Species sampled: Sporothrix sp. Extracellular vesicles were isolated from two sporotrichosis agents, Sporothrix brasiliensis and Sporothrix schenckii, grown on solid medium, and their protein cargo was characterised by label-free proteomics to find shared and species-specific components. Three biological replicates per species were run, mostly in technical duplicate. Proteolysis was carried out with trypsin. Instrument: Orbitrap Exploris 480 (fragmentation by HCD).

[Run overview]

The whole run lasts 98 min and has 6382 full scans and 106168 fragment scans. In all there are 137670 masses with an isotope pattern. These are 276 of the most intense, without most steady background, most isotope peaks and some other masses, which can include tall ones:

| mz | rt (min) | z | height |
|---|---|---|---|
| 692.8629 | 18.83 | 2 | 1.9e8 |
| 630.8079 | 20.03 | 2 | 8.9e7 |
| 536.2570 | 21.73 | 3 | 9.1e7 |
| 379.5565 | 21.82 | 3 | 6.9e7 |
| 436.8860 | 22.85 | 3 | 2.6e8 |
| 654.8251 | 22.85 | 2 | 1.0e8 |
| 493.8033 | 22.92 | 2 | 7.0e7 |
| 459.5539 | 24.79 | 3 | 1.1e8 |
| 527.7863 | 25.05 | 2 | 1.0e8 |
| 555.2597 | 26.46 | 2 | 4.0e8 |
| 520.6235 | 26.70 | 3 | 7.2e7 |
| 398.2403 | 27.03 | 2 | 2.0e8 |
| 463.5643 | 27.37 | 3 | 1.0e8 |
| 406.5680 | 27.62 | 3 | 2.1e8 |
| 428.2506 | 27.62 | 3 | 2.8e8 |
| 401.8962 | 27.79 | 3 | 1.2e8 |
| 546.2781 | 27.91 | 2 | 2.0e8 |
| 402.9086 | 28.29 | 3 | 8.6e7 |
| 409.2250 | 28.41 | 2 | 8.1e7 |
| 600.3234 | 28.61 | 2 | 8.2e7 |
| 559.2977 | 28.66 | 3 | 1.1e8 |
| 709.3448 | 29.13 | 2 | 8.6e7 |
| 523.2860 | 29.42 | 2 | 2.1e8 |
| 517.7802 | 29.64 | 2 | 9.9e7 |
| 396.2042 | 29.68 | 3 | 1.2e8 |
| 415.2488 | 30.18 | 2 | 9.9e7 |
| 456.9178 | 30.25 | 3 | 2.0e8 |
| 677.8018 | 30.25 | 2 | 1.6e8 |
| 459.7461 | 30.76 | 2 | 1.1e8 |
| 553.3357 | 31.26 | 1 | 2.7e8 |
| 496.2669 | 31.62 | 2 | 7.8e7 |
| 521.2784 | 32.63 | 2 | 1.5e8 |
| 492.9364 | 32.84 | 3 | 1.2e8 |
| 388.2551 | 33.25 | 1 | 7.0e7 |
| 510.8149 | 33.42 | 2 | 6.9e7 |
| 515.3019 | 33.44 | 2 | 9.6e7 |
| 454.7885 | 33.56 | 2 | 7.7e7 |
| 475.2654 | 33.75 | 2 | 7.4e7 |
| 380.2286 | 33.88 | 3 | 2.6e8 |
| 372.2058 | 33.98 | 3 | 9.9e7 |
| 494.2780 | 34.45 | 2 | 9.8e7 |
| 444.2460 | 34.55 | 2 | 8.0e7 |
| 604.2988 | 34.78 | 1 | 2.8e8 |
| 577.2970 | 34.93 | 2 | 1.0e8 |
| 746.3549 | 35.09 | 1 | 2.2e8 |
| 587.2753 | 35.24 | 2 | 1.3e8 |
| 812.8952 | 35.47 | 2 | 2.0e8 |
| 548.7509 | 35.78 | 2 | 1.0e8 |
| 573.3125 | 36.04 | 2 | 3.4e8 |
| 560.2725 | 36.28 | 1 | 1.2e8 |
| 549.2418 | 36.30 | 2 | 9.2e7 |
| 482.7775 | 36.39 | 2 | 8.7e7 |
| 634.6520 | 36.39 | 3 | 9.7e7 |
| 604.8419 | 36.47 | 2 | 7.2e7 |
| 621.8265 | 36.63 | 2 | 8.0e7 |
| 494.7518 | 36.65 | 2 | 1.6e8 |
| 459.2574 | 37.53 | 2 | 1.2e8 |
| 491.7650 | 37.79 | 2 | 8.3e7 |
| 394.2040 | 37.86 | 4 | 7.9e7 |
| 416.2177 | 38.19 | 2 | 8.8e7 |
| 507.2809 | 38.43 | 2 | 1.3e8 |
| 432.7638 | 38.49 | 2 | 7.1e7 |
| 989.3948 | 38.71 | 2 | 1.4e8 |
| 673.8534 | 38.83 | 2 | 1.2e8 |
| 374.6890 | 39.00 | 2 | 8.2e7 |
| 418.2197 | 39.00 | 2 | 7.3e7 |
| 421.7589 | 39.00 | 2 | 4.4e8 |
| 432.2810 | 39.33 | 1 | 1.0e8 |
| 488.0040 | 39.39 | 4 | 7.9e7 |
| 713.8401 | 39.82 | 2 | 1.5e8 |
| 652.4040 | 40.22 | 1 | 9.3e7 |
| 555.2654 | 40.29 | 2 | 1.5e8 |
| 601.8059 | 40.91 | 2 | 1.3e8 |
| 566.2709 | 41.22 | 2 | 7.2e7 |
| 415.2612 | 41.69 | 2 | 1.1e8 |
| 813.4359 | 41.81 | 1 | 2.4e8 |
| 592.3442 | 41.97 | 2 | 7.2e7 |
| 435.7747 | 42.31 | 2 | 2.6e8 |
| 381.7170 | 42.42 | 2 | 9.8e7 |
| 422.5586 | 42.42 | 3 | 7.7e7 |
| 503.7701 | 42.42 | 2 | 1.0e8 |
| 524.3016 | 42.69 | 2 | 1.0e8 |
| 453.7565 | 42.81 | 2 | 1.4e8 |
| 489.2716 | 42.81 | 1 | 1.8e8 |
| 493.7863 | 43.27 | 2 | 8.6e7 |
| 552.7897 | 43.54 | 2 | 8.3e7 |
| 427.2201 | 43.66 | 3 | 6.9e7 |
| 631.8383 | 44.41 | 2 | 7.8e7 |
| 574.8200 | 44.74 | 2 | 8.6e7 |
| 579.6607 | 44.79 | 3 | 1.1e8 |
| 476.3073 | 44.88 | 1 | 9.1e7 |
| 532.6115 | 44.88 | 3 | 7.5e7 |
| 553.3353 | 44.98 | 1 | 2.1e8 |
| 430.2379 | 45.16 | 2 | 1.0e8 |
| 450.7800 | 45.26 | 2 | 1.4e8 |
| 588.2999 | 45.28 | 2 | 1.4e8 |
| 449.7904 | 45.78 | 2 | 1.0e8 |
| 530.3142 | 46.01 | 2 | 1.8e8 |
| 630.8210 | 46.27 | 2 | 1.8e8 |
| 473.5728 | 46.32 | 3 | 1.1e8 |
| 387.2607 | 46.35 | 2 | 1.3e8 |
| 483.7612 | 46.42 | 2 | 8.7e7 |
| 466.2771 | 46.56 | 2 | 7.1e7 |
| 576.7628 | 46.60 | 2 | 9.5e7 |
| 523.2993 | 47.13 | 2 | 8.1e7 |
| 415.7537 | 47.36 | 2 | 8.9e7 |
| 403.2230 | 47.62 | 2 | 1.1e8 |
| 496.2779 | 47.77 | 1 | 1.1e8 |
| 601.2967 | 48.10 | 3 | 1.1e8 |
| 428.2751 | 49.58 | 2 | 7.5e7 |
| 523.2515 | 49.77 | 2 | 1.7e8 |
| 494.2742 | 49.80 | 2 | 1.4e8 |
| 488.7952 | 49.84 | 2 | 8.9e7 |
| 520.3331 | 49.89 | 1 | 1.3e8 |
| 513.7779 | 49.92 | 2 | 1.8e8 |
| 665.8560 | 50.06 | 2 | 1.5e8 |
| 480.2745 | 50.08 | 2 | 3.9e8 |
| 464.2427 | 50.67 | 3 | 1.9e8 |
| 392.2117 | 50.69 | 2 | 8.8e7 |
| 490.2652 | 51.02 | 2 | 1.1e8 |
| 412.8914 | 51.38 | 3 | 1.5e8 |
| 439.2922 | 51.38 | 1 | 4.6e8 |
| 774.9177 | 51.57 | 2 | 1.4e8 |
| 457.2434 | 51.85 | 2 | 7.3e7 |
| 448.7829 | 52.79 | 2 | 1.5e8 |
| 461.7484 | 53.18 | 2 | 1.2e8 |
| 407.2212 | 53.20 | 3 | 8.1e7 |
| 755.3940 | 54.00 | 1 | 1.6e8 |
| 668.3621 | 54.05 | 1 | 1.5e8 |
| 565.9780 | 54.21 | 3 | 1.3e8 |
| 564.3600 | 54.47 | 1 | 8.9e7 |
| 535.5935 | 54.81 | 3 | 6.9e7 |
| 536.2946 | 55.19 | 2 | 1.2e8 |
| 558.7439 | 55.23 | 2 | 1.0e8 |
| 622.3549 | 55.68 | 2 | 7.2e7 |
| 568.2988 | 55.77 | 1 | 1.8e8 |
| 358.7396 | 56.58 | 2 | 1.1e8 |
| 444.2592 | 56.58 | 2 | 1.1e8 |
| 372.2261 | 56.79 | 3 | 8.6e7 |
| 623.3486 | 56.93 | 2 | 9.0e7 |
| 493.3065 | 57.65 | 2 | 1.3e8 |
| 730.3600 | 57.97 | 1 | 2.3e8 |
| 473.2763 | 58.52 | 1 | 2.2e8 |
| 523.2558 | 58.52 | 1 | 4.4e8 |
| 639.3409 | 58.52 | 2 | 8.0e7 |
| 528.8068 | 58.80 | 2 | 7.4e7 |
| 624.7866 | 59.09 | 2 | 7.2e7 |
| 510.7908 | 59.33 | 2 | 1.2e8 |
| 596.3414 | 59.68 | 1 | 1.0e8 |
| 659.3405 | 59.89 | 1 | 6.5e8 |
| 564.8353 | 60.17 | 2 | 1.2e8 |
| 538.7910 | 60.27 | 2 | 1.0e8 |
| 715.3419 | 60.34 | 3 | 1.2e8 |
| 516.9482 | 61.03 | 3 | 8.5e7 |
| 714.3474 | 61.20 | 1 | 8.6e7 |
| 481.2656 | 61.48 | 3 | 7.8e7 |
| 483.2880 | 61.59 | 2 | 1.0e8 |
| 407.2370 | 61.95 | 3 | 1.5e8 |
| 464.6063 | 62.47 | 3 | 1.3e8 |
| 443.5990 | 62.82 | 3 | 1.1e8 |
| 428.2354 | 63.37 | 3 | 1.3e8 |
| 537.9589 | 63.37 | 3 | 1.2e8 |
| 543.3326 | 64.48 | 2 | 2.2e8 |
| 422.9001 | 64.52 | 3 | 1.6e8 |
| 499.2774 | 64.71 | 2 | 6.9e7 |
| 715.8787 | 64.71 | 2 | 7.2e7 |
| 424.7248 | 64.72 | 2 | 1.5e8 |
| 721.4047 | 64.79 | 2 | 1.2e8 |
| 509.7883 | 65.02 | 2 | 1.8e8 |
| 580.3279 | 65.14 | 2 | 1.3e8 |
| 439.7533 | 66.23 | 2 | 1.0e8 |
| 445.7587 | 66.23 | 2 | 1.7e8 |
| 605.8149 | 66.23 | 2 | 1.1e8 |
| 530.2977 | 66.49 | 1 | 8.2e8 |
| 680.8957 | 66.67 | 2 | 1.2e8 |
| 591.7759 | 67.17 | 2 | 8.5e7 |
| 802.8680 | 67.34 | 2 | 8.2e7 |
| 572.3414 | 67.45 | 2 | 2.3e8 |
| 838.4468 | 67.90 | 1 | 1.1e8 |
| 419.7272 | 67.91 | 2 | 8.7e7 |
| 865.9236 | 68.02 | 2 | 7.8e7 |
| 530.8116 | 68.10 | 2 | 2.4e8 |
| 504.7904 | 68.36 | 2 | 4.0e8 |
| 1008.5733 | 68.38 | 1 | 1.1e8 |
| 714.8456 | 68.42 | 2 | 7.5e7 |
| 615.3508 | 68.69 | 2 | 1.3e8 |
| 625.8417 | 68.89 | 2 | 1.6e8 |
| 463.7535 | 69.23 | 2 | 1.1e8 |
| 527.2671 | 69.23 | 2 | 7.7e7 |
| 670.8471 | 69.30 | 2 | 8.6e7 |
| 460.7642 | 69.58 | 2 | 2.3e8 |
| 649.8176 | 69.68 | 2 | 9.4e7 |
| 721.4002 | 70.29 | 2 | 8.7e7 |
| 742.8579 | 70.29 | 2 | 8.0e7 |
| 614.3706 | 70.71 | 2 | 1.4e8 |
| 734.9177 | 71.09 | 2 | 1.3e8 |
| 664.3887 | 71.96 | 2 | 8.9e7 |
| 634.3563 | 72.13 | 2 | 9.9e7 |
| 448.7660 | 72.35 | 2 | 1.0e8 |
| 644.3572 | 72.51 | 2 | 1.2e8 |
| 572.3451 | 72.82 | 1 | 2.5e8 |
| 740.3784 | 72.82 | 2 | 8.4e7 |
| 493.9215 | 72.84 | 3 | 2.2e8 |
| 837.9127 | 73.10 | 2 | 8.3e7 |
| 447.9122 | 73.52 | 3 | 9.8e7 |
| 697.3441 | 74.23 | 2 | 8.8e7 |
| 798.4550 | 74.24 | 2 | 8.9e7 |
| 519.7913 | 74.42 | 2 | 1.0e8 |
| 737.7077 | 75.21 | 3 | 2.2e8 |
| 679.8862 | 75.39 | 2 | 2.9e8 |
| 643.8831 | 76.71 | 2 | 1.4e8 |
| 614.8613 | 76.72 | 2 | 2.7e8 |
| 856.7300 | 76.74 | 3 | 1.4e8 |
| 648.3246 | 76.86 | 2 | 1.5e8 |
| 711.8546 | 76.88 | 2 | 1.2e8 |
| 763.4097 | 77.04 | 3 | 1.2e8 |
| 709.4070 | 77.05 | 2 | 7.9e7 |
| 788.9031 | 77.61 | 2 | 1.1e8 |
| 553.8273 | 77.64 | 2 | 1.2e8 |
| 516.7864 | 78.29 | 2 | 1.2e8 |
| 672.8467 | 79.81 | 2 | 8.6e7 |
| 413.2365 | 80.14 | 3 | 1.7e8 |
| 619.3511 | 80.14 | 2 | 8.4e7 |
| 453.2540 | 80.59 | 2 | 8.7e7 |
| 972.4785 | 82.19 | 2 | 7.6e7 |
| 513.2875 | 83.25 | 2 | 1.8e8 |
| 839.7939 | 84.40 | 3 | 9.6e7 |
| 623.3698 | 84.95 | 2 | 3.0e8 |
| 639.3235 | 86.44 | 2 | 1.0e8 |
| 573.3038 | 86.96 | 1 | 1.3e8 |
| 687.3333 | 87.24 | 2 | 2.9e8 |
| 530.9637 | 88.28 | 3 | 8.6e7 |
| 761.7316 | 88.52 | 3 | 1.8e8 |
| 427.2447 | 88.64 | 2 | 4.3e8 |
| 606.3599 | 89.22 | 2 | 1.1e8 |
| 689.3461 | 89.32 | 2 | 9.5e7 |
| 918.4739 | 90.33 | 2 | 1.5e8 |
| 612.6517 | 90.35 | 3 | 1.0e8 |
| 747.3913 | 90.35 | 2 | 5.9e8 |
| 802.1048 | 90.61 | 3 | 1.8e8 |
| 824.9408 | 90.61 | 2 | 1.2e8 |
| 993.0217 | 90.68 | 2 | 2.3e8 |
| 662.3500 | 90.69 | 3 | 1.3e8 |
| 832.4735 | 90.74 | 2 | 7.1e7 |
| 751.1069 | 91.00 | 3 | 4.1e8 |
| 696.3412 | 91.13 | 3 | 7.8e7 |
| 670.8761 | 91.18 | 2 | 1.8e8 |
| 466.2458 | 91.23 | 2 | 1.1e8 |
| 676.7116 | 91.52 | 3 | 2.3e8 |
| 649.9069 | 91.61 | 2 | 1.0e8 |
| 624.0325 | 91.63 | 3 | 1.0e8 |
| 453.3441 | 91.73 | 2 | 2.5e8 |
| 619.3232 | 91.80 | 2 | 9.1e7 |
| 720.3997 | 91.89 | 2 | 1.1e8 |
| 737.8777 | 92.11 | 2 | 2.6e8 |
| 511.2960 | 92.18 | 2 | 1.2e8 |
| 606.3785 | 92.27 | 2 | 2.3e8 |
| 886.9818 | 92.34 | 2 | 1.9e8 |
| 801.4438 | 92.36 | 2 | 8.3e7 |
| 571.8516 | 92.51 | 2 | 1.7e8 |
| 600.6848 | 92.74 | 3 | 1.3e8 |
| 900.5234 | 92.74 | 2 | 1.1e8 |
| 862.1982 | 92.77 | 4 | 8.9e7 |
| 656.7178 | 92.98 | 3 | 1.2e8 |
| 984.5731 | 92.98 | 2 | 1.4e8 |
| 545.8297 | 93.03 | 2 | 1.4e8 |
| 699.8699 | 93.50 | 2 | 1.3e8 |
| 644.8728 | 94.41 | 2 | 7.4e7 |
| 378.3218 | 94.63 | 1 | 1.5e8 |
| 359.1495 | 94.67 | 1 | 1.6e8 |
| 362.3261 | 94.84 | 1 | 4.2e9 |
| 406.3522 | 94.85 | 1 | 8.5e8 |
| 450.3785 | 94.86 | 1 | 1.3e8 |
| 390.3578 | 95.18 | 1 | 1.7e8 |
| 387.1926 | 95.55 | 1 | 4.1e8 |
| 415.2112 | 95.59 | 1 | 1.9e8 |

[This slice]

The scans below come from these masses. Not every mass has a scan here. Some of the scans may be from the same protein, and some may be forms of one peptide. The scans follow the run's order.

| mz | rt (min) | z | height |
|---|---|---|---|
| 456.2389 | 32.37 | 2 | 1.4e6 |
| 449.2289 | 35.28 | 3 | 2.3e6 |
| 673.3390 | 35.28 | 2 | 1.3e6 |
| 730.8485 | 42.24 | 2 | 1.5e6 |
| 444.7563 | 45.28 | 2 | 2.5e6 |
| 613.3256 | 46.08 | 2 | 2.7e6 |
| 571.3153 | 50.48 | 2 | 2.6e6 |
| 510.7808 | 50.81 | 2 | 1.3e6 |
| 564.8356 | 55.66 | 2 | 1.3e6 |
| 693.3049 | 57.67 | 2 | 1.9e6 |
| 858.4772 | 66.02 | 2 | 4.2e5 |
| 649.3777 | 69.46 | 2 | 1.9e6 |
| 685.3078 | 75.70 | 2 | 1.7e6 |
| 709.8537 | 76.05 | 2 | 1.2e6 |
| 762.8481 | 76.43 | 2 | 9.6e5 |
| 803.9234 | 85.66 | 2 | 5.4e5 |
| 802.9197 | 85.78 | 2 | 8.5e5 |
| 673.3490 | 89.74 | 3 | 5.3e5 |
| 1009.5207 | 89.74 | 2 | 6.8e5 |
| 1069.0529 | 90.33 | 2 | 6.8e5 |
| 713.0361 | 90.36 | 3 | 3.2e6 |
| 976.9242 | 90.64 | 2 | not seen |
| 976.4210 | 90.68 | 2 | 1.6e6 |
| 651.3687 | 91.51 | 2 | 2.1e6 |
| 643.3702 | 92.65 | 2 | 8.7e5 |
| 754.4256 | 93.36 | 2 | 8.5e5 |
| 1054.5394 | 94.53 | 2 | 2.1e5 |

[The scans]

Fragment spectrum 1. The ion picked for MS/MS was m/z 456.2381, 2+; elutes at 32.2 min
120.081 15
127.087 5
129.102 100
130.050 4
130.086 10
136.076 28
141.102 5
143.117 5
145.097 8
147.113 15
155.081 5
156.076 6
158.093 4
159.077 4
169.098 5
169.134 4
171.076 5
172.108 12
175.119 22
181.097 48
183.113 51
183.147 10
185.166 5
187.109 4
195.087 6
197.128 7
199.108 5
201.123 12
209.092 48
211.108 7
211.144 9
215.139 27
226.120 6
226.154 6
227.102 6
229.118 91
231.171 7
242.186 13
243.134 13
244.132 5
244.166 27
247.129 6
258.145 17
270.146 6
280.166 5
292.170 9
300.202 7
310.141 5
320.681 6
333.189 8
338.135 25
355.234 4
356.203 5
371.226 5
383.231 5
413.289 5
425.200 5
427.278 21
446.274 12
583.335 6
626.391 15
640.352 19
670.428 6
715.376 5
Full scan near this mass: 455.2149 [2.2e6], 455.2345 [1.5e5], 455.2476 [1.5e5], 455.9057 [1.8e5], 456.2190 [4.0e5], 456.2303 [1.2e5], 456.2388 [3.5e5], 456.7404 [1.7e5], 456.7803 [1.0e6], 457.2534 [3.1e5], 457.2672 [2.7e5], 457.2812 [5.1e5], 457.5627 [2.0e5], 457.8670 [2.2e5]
Shortlist:
1. [Carbamyl]-DIGHLGTR (30%)
Protein: SNAP receptor (PEP12, A0ABP0D3J0, Sporothrix eucalyptigena), if the peptide is right
Matched peaks: 158.093 y1-17; 175.119 y1; 244.132 a2; 292.170 y5^2; 320.681 y6^2; 333.189 y3; 446.274 y4; 583.335 y5; 640.352 y6

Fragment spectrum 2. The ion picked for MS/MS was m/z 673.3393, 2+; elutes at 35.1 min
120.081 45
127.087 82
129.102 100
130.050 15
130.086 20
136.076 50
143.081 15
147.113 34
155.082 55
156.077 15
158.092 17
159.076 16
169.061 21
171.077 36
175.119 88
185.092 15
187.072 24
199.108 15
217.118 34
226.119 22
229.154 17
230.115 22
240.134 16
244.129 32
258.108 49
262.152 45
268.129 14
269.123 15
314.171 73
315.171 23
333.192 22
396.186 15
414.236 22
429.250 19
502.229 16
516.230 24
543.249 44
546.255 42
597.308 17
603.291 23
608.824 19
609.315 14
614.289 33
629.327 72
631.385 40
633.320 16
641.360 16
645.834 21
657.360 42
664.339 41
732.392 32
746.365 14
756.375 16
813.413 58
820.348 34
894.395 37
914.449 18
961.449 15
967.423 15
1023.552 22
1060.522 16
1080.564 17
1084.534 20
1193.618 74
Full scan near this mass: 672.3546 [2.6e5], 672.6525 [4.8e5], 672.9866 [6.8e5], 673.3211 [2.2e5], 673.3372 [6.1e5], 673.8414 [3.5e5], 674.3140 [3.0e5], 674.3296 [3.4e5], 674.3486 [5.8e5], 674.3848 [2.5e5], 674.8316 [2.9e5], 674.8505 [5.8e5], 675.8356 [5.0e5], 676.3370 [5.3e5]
Shortlist:
1. ERVNDVLEESR (99%)
Protein: SNAP receptor (PEP12, A0ABP0D3J0, Sporothrix eucalyptigena)
Matched peaks: 158.092 y1-17; 175.119 y1; 262.152 y2; 269.123 b2-17; 502.229 y4-18; 608.824 y10^2; 614.289 b5; 633.320 y5; 664.339 precursor-18^2; 732.392 y6; 961.449 y8; 1060.522 y9; 1084.534 b9

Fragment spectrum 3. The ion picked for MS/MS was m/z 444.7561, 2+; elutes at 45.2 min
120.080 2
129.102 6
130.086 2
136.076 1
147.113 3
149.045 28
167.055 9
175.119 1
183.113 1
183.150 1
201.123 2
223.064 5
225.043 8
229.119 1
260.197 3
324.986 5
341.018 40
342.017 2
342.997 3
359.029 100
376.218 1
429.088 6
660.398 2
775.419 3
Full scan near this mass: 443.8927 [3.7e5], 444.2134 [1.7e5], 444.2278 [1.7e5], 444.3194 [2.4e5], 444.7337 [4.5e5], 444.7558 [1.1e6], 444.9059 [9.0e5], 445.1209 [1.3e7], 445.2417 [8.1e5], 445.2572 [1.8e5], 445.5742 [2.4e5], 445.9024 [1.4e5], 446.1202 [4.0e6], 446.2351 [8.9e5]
Shortlist:
1. LDSAELLK (90%)
Protein: Vacuolar protein sorting-associated protein 13 (VPS13, A0ABP0CE24, Sporothrix eucalyptigena)
Matched peaks: 129.102 y1-18; 130.086 y1-17; 147.113 y1; 201.123 a2; 229.119 b2; 260.197 y2; 660.398 y6; 775.419 y7

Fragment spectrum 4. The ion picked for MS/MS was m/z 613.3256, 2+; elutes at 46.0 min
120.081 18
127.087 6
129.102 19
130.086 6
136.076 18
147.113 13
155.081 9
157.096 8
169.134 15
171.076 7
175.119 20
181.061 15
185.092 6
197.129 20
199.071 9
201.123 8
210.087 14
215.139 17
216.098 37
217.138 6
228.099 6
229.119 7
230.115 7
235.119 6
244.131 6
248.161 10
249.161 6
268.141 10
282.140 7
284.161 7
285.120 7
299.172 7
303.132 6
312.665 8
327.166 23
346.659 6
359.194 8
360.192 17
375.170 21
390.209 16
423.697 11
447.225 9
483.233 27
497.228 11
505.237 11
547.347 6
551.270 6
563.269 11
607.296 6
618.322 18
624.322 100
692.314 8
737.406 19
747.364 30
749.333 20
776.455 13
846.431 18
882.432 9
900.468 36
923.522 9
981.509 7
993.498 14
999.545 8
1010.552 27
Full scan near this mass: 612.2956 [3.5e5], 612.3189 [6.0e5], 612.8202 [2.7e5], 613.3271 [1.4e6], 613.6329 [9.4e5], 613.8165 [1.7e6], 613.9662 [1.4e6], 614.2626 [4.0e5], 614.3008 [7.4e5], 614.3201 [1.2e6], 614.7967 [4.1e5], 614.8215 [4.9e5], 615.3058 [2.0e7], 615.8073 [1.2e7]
Shortlist:
1. SQSFTQSLVTK (99%)
Protein: Vacuolar protein sorting-associated protein 13 (VPS13, A0ABP0CE24, Sporothrix eucalyptigena)
Matched peaks: 120.081 imm F; 129.102 y1-18; 130.086 y1-17; 147.113 y1; 199.071 b2-17; 216.098 b2; 248.161 y2; 285.120 b3-18; 303.132 b3; 547.347 y5; 776.455 y7; 923.522 y8; 1010.552 y9
Apparently also in the isolation window: DGRPHEGPFVEIENSR (3+, m/z 613.63): 175.119 y1; 505.237 y4; 563.269 b5; 618.322 y5; 692.314 b6; 747.364 y6; 749.333 b7; 846.431 y7; 993.498 y8

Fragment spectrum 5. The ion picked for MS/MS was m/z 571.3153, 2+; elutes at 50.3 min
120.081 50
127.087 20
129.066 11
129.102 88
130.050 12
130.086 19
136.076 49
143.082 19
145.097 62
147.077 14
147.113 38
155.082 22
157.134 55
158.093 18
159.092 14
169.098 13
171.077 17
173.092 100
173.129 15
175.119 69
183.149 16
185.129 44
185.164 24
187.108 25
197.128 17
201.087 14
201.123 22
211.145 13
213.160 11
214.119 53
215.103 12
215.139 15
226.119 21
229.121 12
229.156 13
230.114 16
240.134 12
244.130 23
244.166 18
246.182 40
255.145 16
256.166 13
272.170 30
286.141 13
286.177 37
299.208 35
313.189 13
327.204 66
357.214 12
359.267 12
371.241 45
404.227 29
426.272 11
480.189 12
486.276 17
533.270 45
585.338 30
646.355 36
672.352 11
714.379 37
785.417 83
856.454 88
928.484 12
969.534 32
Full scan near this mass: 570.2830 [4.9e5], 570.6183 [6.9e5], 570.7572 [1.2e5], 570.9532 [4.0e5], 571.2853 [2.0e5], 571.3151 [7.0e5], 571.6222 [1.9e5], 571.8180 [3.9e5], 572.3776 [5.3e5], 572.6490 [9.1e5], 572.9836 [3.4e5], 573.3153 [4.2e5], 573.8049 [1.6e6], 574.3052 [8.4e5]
Shortlist:
1. TALAAEVDVPR (99%)
Protein: a variant or close relative of Vacuolar protein sorting-associated protein 13 (VPS13, A0ABP0CE24, Sporothrix eucalyptigena)
Matched peaks: 145.097 a2; 155.082 b2-18; 158.093 y1-17; 173.092 b2; 175.119 y1; 255.145 y2-17; 256.166 internal ALA; 272.170 y2; 286.177 b3; 327.204 internal ALAA; 357.214 b4; 371.241 y3; 585.338 y5; 714.379 y6; 785.417 y7; 856.454 y8; 969.534 y9

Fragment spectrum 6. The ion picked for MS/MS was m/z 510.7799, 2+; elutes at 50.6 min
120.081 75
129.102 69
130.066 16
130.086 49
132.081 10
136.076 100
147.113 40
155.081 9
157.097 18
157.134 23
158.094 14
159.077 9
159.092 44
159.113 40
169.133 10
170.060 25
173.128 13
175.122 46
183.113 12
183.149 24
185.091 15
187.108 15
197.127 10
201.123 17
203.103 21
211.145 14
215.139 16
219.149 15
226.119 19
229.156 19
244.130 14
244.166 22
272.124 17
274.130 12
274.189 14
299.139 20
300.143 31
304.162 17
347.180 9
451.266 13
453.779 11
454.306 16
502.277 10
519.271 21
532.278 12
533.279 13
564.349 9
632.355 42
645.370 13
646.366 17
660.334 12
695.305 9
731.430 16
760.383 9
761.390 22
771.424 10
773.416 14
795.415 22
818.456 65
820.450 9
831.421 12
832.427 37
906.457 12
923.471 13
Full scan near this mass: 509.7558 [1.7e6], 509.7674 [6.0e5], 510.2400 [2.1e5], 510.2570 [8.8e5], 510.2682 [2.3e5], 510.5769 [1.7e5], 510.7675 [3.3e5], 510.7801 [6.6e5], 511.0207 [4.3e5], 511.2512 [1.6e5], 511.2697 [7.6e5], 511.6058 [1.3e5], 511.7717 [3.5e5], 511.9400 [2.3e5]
Shortlist:
1. TTSVLC[Carbamidomethyl]LAR (99%)
Protein: Replication factor C subunit 4 (RFC4, A0ABP0BU77, Sporothrix eucalyptigena)
Matched peaks: 158.094 y1-17; 175.122 y1; 185.091 b2-18; 203.103 b2; 272.124 b3-18; 519.271 y4; 632.355 y5; 731.430 y6; 818.456 y7

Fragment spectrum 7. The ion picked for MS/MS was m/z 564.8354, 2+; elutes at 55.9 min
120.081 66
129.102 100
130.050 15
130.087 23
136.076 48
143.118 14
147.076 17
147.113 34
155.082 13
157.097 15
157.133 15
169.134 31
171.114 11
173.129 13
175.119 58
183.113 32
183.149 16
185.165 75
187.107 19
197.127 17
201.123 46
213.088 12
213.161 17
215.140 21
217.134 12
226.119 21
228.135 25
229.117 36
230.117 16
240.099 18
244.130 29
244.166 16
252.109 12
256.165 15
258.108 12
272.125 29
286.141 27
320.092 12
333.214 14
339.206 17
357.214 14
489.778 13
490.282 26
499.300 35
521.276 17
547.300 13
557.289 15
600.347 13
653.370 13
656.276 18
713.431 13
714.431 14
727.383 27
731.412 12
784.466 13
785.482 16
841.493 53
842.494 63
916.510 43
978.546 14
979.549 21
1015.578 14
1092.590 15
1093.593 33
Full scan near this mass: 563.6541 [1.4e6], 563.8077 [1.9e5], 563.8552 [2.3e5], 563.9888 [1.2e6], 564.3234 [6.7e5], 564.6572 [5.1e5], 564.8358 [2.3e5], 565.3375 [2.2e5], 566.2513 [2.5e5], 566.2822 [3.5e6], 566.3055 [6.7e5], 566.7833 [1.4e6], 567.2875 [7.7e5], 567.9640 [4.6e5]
Shortlist:
1. IVDNLQISVK (90%)
Protein: Vacuolar protein sorting-associated protein 13 (VPS13, A0ABP0CE24, Sporothrix eucalyptigena)
Matched peaks: 129.102 y1-18; 130.087 y1-17; 147.113 y1; 185.165 a2; 213.161 b2; 333.214 y3; 784.466 y7-17; 916.510 y8; 1015.578 y9

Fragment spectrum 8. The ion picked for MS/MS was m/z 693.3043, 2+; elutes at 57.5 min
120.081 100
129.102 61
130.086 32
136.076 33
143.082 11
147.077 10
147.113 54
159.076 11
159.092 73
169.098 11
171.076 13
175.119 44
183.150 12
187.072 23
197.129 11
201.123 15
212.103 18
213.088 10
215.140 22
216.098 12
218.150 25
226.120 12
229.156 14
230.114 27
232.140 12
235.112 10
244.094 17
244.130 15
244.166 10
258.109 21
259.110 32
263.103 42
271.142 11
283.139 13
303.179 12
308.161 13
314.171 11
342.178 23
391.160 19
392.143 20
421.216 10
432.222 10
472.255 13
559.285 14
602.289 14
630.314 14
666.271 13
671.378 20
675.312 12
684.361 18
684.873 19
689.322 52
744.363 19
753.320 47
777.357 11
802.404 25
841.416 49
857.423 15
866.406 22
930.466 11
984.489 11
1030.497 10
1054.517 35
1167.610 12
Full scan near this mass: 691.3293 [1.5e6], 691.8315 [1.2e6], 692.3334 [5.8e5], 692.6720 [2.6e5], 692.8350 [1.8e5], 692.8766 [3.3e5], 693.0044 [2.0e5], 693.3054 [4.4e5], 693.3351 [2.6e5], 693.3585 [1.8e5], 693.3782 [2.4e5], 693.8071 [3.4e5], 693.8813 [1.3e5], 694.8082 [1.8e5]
Shortlist:
1. [Acetyl]-SFDQLSSM[Oxidation]EAGR (99%)
Protein: SNAP receptor (PEP12, A0ABP0D3J0, Sporothrix eucalyptigena)
Matched peaks: 120.081 imm F; 175.119 y1; 232.140 y2; 258.109 internal EAG; 259.110 b2-18; 303.179 y3; 391.160 internal FDQ; 392.143 b3; 432.222 y4; 602.289 y6-64; 689.322 y7-64; 753.320 y7; 802.404 y8-64; 866.406 y8; 930.466 y9-64

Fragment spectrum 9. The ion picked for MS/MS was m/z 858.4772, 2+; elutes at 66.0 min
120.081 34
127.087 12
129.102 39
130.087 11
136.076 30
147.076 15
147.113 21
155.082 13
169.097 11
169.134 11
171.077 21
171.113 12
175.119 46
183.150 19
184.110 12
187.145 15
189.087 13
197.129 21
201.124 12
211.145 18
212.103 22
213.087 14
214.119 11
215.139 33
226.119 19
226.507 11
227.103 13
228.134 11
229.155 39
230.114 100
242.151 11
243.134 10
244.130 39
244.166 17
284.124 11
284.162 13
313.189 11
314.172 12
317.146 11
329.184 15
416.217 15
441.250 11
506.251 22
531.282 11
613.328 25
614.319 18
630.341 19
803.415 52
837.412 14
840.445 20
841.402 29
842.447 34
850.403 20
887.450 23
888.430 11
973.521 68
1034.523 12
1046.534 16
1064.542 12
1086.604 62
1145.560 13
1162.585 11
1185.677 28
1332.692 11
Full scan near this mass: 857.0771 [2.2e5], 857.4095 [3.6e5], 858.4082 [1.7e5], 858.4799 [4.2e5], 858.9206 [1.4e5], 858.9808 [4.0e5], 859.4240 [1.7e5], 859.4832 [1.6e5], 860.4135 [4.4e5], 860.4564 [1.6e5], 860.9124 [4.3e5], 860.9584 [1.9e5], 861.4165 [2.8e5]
Shortlist:
1. LTSTQVLIGPSIEETK (90%)
Protein: a variant or close relative of Vacuolar protein sorting-associated protein 13 (VPS13, A0ABP0CE24, Sporothrix eucalyptigena)
Matched peaks: 129.102 y1-18; 130.087 y1-17; 147.113 y1; 187.145 a2; 197.129 b2-18; 215.139 b2; 284.162 b3-18; 317.146 internal STQ; 329.184 internal TQV; 416.217 internal STQV; 506.251 y4; 531.282 b5; 630.341 b6; 803.415 y7; 973.521 y9; 1086.604 y10; 1185.677 y11

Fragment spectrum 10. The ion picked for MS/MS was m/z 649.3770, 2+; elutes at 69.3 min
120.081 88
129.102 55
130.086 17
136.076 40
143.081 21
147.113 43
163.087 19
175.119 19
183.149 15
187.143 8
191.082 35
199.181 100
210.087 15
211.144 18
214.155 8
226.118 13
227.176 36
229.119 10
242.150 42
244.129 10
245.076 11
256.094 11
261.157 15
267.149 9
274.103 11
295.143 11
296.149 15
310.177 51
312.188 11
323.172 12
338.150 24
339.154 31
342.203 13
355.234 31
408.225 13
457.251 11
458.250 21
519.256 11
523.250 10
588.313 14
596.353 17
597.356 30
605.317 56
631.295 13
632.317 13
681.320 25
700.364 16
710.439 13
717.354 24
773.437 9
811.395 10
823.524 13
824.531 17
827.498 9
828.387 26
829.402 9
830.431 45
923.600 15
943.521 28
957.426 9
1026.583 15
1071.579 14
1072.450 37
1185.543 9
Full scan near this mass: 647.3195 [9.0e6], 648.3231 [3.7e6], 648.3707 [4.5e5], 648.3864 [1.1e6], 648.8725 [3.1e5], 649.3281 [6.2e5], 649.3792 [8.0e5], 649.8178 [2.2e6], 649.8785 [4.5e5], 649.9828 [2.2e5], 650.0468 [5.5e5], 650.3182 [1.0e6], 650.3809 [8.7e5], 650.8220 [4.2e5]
Shortlist:
1. LLQIIEAENVR (99%)
Protein: Replication factor C subunit 4 (RFC4, A0ABP0BU77, Sporothrix eucalyptigena)
Matched peaks: 175.119 y1; 199.181 a2; 227.176 b2; 355.234 b3; 588.313 y5; 710.439 b6; 717.354 y6; 830.431 y7; 943.521 y8; 1071.579 y9
Apparently also in the isolation window: LLDEFGTDFNK (2+, m/z 649.82): 147.113 y1; 261.157 y2; 342.203 b3; 408.225 y3; 523.250 y4; 681.320 y6; 828.387 y7; 957.426 y8; 1185.543 y10

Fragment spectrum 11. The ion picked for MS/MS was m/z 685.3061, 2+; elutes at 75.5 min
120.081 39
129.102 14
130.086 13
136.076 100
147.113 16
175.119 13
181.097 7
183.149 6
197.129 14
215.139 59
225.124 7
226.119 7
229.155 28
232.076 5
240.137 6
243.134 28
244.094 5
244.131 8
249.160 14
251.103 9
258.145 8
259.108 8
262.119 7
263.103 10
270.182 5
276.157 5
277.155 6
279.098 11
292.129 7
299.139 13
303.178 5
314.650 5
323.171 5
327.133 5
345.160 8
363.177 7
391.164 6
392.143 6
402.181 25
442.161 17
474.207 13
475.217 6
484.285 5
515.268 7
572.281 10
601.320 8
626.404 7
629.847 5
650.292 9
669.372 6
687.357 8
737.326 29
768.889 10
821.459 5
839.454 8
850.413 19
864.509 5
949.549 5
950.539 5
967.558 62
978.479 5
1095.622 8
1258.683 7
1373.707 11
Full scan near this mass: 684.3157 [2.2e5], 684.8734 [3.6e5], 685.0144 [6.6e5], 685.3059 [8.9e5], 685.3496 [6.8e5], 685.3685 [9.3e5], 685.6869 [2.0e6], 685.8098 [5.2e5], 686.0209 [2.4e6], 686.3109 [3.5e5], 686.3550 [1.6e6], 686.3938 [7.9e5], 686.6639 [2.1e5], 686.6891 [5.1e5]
Relative to scan 8, the neutral mass is about 16.00 Da lighter. Recurring here: scan 8's b3, y1 and y3. Moved by the same mass: that scan's y7 to 737.326, y8 to 850.413.
Shortlist:
1. [Acetyl]-SFDQLSSMEAGR (99%)
Protein: SNAP receptor (PEP12, A0ABP0D3J0, Sporothrix eucalyptigena)
Matched peaks: 120.081 imm F; 175.119 y1; 259.108 b2-18; 303.178 y3; 392.143 b3; 650.292 y6; 737.326 y7; 850.413 y8; 978.479 y9

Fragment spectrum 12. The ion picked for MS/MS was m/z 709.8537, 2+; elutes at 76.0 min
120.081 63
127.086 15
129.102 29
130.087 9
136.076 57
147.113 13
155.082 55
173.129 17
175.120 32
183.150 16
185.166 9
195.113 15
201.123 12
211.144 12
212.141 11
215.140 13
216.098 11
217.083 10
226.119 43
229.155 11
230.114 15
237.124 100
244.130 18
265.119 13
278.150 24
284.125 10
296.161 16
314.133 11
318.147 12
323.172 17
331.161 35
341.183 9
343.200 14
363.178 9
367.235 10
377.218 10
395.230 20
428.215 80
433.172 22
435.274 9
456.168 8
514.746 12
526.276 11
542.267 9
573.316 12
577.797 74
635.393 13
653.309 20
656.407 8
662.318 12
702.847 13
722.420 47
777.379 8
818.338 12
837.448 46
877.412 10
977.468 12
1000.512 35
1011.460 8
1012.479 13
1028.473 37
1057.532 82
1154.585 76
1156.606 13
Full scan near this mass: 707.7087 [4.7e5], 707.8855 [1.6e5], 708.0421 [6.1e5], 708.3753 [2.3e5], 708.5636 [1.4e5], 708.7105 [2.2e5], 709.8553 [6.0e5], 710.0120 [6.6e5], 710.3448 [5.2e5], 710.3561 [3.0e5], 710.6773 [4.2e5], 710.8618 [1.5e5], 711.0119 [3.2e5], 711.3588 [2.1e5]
Shortlist:
1. TYPGYDSSIFLR (99%)
Protein: Vacuolar protein sorting-associated protein 13 (VPS13, A0ABP0CE24, Sporothrix eucalyptigena)
Matched peaks: 120.081 imm F; 127.086 internal PG-28; 136.076 imm Y; 155.082 internal PG; 173.129 internal SI-28; 175.120 y1; 201.123 internal SI; 237.124 a2; 265.119 b2; 318.147 internal YPG; 433.172 internal PGYD; 435.274 y3; 577.797 y10^2; 635.393 y5; 722.420 y6; 837.448 y7; 1000.512 y8; 1057.532 y9; 1154.585 y10

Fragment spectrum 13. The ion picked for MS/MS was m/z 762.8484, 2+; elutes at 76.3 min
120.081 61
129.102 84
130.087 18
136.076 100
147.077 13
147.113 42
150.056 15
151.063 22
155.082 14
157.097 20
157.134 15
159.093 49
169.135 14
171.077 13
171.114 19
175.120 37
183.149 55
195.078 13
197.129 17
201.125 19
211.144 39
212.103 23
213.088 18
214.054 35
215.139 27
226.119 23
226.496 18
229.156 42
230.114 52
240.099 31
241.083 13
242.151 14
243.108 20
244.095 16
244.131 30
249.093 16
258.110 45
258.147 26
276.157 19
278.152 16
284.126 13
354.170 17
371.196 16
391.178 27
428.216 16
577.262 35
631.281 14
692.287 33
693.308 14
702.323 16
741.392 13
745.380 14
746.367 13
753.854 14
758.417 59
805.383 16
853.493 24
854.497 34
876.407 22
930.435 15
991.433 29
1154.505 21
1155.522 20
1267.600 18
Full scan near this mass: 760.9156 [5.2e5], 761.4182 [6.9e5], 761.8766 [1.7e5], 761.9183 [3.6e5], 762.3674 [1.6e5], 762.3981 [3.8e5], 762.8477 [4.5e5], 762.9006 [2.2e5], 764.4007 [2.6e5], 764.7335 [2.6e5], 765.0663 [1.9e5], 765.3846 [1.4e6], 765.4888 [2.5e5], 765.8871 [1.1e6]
Shortlist:
1. QELYDAIDWDEK (99%)
Protein: a variant or close relative of Vacuolar protein sorting-associated protein 13 (VPS13, A0ABP0CE24, Sporothrix eucalyptigena)
Matched peaks: 129.102 y1-18; 130.087 y1-17; 136.076 imm Y; 147.113 y1; 159.093 imm W; 230.114 a2; 240.099 b2-18; 241.083 b2-17; 258.110 b2; 258.147 y2-18; 276.157 y2; 354.170 b3-17; 371.196 b3; 391.178 y3; 577.262 y4; 631.281 b5-18; 692.287 y5; 702.323 b6-18; 753.854 precursor-18^2; 805.383 y6; 876.407 y7; 930.435 b8-18; 991.433 y8; 1154.505 y9; 1267.600 y10

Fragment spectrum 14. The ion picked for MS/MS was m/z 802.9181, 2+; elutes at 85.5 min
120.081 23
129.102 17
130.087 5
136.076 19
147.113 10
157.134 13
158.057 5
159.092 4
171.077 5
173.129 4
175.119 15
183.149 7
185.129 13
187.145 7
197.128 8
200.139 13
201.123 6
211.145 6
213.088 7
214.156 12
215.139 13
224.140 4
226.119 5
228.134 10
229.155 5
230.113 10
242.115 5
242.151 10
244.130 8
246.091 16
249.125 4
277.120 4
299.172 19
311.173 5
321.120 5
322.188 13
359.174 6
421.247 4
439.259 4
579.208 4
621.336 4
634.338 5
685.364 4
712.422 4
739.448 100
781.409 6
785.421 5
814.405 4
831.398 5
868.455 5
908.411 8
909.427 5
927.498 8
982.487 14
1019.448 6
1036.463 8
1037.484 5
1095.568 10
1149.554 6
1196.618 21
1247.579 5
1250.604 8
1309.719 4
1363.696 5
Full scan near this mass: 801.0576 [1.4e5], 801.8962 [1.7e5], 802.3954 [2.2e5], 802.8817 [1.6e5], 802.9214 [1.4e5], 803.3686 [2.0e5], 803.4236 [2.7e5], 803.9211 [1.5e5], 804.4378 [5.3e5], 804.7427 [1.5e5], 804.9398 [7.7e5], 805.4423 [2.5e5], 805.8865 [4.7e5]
Shortlist:
1. QLITIQGDDLADFR (99%)
Protein: Vacuolar protein sorting-associated protein 13 (VPS13, A0ABP0CE24, Sporothrix eucalyptigena)
Matched peaks: 120.081 imm F; 175.119 y1; 214.156 a2; 224.140 b2-18; 242.151 b2; 299.172 internal IQG; 322.188 y2; 439.259 b4-17; 621.336 y5; 908.411 y8; 1019.448 y9-17; 1036.463 y9; 1149.554 y10; 1250.604 y11; 1363.696 y12

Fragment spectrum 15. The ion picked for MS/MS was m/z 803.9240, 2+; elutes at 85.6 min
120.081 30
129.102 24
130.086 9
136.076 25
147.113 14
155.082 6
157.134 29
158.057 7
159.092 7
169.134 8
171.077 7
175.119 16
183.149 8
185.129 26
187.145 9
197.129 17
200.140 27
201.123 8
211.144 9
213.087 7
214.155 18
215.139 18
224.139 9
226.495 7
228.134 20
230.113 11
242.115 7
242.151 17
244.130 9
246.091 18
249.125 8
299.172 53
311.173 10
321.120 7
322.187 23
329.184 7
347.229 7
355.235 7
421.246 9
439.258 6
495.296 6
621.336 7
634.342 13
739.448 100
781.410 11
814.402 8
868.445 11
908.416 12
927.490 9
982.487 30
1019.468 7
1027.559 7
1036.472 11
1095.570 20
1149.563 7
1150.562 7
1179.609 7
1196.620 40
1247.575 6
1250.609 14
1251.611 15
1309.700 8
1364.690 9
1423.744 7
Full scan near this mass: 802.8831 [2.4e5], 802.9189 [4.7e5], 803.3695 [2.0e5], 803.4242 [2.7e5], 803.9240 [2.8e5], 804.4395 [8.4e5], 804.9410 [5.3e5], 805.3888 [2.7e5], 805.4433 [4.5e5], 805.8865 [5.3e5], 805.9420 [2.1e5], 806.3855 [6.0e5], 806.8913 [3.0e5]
Shortlist:
1. QLITIQGDDLADFR via the M+2 peak (99%)
Protein: Vacuolar protein sorting-associated protein 13 (VPS13, A0ABP0CE24, Sporothrix eucalyptigena)
Matched peaks: 120.081 imm F; 175.119 y1; 214.155 a2; 224.139 b2-18; 242.151 b2; 322.187 y2; 355.235 b3; 439.258 b4-17; 621.336 y5; 908.416 y8; 1036.472 y9; 1149.563 y10; 1150.562 y10+i; 1250.609 y11; 1251.611 y11+i

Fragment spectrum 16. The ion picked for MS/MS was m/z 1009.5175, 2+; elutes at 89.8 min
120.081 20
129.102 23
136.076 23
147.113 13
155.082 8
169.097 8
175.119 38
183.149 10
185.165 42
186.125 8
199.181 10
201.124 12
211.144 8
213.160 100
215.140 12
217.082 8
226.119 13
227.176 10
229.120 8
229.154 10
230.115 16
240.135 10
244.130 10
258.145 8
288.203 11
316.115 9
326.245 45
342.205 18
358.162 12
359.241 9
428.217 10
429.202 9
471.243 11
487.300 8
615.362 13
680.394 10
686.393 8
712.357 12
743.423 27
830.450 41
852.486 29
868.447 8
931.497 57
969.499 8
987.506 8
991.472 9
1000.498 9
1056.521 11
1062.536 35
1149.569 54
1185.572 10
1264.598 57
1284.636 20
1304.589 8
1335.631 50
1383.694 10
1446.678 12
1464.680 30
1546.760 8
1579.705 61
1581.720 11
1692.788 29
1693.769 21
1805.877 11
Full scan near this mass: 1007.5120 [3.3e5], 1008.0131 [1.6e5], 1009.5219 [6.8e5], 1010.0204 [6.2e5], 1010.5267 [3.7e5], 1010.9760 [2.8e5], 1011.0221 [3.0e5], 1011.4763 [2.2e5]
Shortlist:
1. LVILDEADSMTSGAQQALR (99%)
Protein: Replication factor C subunit 4 (RFC4, A0ABP0BU77, Sporothrix eucalyptigena)
Matched peaks: 175.119 y1; 185.165 a2; 199.181 internal IL-28; 201.124 internal LD-28; 213.160 b2; 227.176 internal IL; 229.120 internal LD; 288.203 y2; 316.115 internal DEA; 326.245 b3; 342.205 internal ILD; 358.162 internal LDE; 359.241 y3; 471.243 internal ILDE; 487.300 y4; 615.362 y5; 686.393 y6; 743.423 y7; 830.450 y8; 931.497 y9; 1062.536 y10; 1149.569 y11; 1264.598 y12; 1335.631 y13; 1446.678 y14-18; 1464.680 y14; 1579.705 y15; 1692.788 y16; 1805.877 y17

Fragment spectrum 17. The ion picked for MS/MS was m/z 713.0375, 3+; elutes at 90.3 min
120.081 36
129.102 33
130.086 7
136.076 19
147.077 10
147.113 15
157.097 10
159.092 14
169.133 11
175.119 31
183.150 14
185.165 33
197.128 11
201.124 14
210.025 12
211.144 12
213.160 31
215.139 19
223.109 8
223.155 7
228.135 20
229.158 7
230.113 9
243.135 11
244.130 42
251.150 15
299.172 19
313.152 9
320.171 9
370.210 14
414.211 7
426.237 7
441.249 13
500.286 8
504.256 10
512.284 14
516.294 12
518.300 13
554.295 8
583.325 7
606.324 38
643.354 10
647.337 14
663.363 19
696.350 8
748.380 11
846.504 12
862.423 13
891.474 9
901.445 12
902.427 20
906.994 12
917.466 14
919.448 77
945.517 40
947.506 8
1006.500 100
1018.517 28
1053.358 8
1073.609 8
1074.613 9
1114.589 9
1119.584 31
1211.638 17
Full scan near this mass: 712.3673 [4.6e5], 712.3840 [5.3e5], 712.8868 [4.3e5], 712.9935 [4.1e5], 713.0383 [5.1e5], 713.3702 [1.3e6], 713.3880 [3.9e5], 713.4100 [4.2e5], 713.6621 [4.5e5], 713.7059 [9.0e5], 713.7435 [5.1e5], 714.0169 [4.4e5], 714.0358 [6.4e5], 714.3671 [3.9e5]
Shortlist:
1. YRPVFLDDIVGNTETIER (99%)
Protein: Replication factor C subunit 4 (RFC4, A0ABP0BU77, Sporothrix eucalyptigena)
Matched peaks: 120.081 imm F; 129.102 internal VG-28; 136.076 imm Y; 157.097 internal VG; 169.133 internal PV-28; 175.119 y1; 185.165 internal IV-28; 197.128 internal PV; 213.160 internal IV; 215.139 internal TI; 243.135 internal IE; 320.171 b2; 500.286 y4-18; 516.294 b4; 647.337 y5; 663.363 b5; 748.380 y6; 862.423 y7; 891.474 b7; 901.445 y8-18; 902.427 y8-17; 917.466 b16^2; 919.448 y8; 1006.500 b8; 1018.517 y9; 1119.584 b9

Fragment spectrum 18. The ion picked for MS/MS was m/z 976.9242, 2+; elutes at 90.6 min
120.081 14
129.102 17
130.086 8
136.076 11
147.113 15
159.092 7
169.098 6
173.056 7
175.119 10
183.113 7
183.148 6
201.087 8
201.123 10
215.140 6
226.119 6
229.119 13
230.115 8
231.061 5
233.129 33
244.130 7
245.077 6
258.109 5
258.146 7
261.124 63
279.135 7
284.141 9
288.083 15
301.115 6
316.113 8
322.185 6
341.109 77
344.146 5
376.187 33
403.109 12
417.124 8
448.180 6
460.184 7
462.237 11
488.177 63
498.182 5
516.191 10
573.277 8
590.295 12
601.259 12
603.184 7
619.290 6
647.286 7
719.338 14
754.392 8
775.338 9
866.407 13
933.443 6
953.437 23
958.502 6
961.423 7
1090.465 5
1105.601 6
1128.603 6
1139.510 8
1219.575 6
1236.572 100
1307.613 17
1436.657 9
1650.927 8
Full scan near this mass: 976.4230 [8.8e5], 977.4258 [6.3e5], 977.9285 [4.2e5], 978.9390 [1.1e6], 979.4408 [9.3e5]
Shortlist:
1. LDDGDEAPWSFEQWEK via the M+1 peak (99%)
Protein: a variant or close relative of Vacuolar protein sorting-associated protein 13 (VPS13, A0ABP0CE24, Sporothrix eucalyptigena)
Matched peaks: 120.081 imm F; 129.102 y1-18; 130.086 y1-17; 147.113 y1; 159.092 imm W; 201.123 a2; 229.119 b2; 258.146 y2-18; 288.083 internal DDG; 316.113 internal DEA; 344.146 b3; 403.109 internal DDGD; 417.124 internal DGDE; 462.237 y3; 498.182 b5-18; 516.191 b5; 590.295 y4; 647.286 internal PWSFE; 719.338 y5; 775.338 internal PWSFEQ; 866.407 y6; 953.437 y7; 1139.510 y8; 1236.572 y9; 1307.613 y10; 1436.657 y11

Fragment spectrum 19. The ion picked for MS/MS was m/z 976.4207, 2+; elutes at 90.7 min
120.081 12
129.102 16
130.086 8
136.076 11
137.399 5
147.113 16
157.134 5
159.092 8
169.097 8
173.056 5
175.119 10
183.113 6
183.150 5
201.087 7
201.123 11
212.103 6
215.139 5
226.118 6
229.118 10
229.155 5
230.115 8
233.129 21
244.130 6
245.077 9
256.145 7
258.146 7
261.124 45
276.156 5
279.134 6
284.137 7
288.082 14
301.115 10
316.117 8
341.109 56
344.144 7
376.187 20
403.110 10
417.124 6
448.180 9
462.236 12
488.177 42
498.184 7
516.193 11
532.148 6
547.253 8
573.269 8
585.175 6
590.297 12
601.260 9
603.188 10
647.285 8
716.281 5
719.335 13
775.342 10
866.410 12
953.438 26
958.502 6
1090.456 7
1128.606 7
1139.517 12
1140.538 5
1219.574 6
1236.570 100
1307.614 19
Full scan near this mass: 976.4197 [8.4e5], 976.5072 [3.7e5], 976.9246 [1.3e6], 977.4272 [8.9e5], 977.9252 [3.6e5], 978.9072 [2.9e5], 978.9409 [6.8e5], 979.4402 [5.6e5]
Shortlist:
1. LDDGDEAPWSFEQWEK (99%)
Protein: a variant or close relative of Vacuolar protein sorting-associated protein 13 (VPS13, A0ABP0CE24, Sporothrix eucalyptigena)
Matched peaks: 120.081 imm F; 129.102 y1-18; 130.086 y1-17; 147.113 y1; 159.092 imm W; 169.097 internal AP; 173.056 internal DG; 201.087 internal EA; 201.123 a2; 229.118 b2; 245.077 internal DE; 256.145 internal PW-28; 258.146 y2-18; 276.156 y2; 284.137 internal PW; 288.082 internal DDG; 316.117 internal DEA; 344.144 b3; 403.110 internal DDGD; 417.124 internal DGDE; 462.236 y3; 498.184 b5-18; 516.193 b5; 573.269 y4-17; 590.297 y4; 647.285 internal PWSFE; 716.281 b7; 719.335 y5; 775.342 internal PWSFEQ; 866.410 y6; 953.438 y7; 1139.517 y8; 1236.570 y9; 1307.614 y10

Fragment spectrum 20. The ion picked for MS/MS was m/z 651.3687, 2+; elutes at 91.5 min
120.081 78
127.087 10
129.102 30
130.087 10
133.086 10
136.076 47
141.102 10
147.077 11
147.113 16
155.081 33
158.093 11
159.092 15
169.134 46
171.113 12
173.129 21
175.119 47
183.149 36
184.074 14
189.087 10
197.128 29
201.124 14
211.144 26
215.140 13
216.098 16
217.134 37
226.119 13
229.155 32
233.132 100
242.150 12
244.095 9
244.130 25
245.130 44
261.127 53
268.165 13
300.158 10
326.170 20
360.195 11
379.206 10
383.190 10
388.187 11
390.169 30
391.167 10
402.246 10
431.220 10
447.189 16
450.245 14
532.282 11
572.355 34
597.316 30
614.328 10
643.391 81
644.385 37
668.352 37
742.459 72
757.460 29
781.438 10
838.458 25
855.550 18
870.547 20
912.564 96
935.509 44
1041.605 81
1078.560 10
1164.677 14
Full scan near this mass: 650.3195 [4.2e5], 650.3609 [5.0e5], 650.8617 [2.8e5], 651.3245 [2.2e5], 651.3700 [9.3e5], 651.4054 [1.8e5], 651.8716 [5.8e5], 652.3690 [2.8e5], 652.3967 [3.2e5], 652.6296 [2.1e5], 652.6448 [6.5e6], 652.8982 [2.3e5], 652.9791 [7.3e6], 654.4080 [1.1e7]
Shortlist:
1. M[Oxidation]LEGLVAGLLNR (99%)
Protein: Vacuolar protein sorting-associated protein 13 (VPS13, A0ABP0CE24, Sporothrix eucalyptigena)
Matched peaks: 158.093 y1-17; 175.119 y1; 197.128 b2-64; 233.132 a2; 242.150 internal AGL; 261.127 b2; 300.158 internal LEG; 326.170 b3-64; 390.169 b3; 402.246 y3; 447.189 b4; 572.355 y5; 643.391 y6; 742.459 y7; 855.550 y8; 912.564 y9; 1041.605 y10

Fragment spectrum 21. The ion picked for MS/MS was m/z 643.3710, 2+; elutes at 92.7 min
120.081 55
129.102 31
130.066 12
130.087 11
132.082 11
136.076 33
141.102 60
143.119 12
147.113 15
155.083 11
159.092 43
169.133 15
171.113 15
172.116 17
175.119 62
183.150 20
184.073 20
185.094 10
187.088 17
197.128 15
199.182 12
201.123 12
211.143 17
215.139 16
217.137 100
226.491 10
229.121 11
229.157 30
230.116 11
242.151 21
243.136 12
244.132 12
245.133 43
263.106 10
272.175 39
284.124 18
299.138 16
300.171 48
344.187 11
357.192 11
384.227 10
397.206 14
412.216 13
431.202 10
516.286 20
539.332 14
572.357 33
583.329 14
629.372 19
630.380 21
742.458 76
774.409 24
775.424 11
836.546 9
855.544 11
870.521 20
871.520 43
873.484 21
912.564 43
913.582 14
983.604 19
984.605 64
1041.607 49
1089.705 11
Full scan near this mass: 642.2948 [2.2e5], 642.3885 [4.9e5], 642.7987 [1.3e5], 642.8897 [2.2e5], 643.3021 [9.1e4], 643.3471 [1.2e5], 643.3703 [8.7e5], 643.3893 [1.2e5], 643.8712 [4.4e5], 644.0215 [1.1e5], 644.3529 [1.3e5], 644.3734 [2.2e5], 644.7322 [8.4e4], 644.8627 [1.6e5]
Compared with scan 20, this peptide measures about 16.00 Da lighter. The peaks in common include scan 20's y1, y5, y7, y8, y9 and y10. Shifted by that mass: scan 20's b2 to 245.133, b4 to 431.202.
Shortlist:
1. MLEGLVAGLLNR (99%)
Protein: Vacuolar protein sorting-associated protein 13 (VPS13, A0ABP0CE24, Sporothrix eucalyptigena)
Matched peaks: 175.119 y1; 217.137 a2; 242.151 internal AGL; 245.133 b2; 431.202 b4; 572.357 y5; 742.458 y7; 855.544 y8; 912.564 y9; 1041.607 y10
Apparently also in the isolation window: LWLQILNQVR (2+, m/z 641.89): 300.171 b2; 516.286 y4; 629.372 y5; 870.521 y7; 983.604 y8

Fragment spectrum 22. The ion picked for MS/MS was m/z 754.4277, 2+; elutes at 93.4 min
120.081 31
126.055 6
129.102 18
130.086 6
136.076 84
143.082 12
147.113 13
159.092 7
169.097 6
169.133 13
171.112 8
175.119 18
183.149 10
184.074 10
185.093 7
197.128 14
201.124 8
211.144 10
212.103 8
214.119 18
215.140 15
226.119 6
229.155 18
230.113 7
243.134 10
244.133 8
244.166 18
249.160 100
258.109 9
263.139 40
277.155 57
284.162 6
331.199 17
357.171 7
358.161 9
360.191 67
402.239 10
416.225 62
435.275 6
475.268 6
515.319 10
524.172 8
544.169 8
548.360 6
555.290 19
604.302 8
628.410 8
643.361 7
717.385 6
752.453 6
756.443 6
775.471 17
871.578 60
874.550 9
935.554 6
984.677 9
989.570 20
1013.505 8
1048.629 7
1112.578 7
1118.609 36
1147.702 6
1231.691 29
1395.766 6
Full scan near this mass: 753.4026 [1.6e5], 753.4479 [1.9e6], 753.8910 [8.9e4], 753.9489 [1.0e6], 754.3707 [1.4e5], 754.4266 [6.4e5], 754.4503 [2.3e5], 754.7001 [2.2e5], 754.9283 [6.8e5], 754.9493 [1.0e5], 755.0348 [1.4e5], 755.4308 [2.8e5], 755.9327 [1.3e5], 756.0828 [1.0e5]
Shortlist:
1. IYIEDVFLLASPK (99%)
Protein: Vacuolar protein sorting-associated protein 13 (VPS13, A0ABP0CE24, Sporothrix eucalyptigena)
Matched peaks: 120.081 imm F; 129.102 y1-18; 130.086 y1-17; 136.076 imm Y; 147.113 y1; 185.093 internal SP; 215.140 internal IE-28; 243.134 internal IE; 244.166 y2; 249.160 a2; 277.155 b2; 331.199 y3; 358.161 internal IED; 402.239 y4; 515.319 y5; 628.410 y6; 775.471 y7; 874.550 y8; 989.570 y9; 1118.609 y10; 1231.691 y11

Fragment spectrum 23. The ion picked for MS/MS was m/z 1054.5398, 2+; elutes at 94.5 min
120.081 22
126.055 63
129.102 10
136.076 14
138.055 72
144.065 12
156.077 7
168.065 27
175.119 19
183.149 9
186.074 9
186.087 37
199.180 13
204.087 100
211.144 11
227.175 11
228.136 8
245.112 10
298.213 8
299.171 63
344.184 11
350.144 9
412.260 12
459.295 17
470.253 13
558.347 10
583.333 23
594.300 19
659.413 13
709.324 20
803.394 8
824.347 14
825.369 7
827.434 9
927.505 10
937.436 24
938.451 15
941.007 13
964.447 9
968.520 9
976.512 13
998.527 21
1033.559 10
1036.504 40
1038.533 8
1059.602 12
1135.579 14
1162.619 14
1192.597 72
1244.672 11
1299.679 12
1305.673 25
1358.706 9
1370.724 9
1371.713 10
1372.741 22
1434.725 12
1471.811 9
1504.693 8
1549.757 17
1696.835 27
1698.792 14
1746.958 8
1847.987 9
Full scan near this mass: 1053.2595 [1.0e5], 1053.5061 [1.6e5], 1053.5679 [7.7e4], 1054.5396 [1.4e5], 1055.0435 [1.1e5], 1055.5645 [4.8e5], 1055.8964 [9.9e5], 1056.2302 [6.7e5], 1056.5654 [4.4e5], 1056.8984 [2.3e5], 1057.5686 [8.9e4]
Shortlist:
1. ANLIFDEIGVVLDDQQYR (99%)
Protein: Vacuolar protein sorting-associated protein 13 (VPS13, A0ABP0CE24, Sporothrix eucalyptigena)
Matched peaks: 120.081 imm F; 136.076 imm Y; 175.119 y1; 186.087 b2; 299.171 b3; 412.260 b4; 594.300 y4; 709.324 y5; 803.394 b7; 824.347 y6; 937.436 y7; 1036.504 y8; 1135.579 y9; 1192.597 y10; 1305.673 y11; 1434.725 y12; 1549.757 y13; 1696.835 y14

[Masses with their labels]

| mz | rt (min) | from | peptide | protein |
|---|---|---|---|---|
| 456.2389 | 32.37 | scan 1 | [Carbamyl]-DIGHLGTR (only a guess) | PEP12, if the peptide is right |
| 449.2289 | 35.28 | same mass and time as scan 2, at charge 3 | ERVNDVLEESR | PEP12 |
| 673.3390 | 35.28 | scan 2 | ERVNDVLEESR | PEP12 |
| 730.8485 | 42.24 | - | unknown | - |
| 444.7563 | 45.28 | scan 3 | LDSAELLK | VPS13 |
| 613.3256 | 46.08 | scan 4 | SQSFTQSLVTK | VPS13 |
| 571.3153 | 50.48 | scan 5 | TALAAEVDVPR | a variant or close relative of VPS13 |
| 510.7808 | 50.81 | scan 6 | TTSVLC[Carbamidomethyl]LAR | RFC4 |
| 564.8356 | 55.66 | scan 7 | IVDNLQISVK | VPS13 |
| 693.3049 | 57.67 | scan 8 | [Acetyl]-SFDQLSSM[Oxidation]EAGR | PEP12 |
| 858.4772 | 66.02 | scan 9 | LTSTQVLIGPSIEETK | a variant or close relative of VPS13 |
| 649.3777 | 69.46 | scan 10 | LLQIIEAENVR | RFC4 |
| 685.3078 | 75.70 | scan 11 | [Acetyl]-SFDQLSSMEAGR | PEP12 |
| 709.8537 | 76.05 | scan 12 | TYPGYDSSIFLR | VPS13 |
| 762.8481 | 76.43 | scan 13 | QELYDAIDWDEK | a variant or close relative of VPS13 |
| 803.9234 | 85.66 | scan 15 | QLITIQGDDLADFR via the M+2 peak | VPS13 |
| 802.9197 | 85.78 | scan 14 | QLITIQGDDLADFR | VPS13 |
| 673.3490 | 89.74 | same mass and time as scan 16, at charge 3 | LVILDEADSMTSGAQQALR | RFC4 |
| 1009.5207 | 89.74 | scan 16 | LVILDEADSMTSGAQQALR | RFC4 |
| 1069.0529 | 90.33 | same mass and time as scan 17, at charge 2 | YRPVFLDDIVGNTETIER | RFC4 |
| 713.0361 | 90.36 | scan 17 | YRPVFLDDIVGNTETIER | RFC4 |
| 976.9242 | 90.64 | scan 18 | LDDGDEAPWSFEQWEK via the M+1 peak | a variant or close relative of VPS13 |
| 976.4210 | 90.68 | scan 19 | LDDGDEAPWSFEQWEK | a variant or close relative of VPS13 |
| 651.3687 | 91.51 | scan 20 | M[Oxidation]LEGLVAGLLNR | VPS13 |
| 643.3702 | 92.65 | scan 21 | MLEGLVAGLLNR | VPS13 |
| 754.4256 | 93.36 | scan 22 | IYIEDVFLLASPK | VPS13 |
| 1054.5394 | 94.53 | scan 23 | ANLIFDEIGVVLDDQQYR | VPS13 |

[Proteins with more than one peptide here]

- Scans 2, 8 and 11: 2 peptides of SNAP receptor (PEP12, A0ABP0D3J0, Sporothrix eucalyptigena). These scans cover residues 2-13 and 68-78 of its 276 residues. Scan 1 may belong here too.
- Scans 3, 4, 5, 7, 9, 12, 13, 14, 15, 18, 19, 20, 21, 22 and 23: 12 peptides of Vacuolar protein sorting-associated protein 13 (VPS13, A0ABP0CE24, Sporothrix eucalyptigena) or of its close relatives.
- Scans 6, 10, 16 and 17: 4 peptides of Replication factor C subunit 4 (RFC4, A0ABP0BU77, Sporothrix eucalyptigena). These scans cover residues 41-58, 82-90, 136-154 and 201-211 of its 358 residues.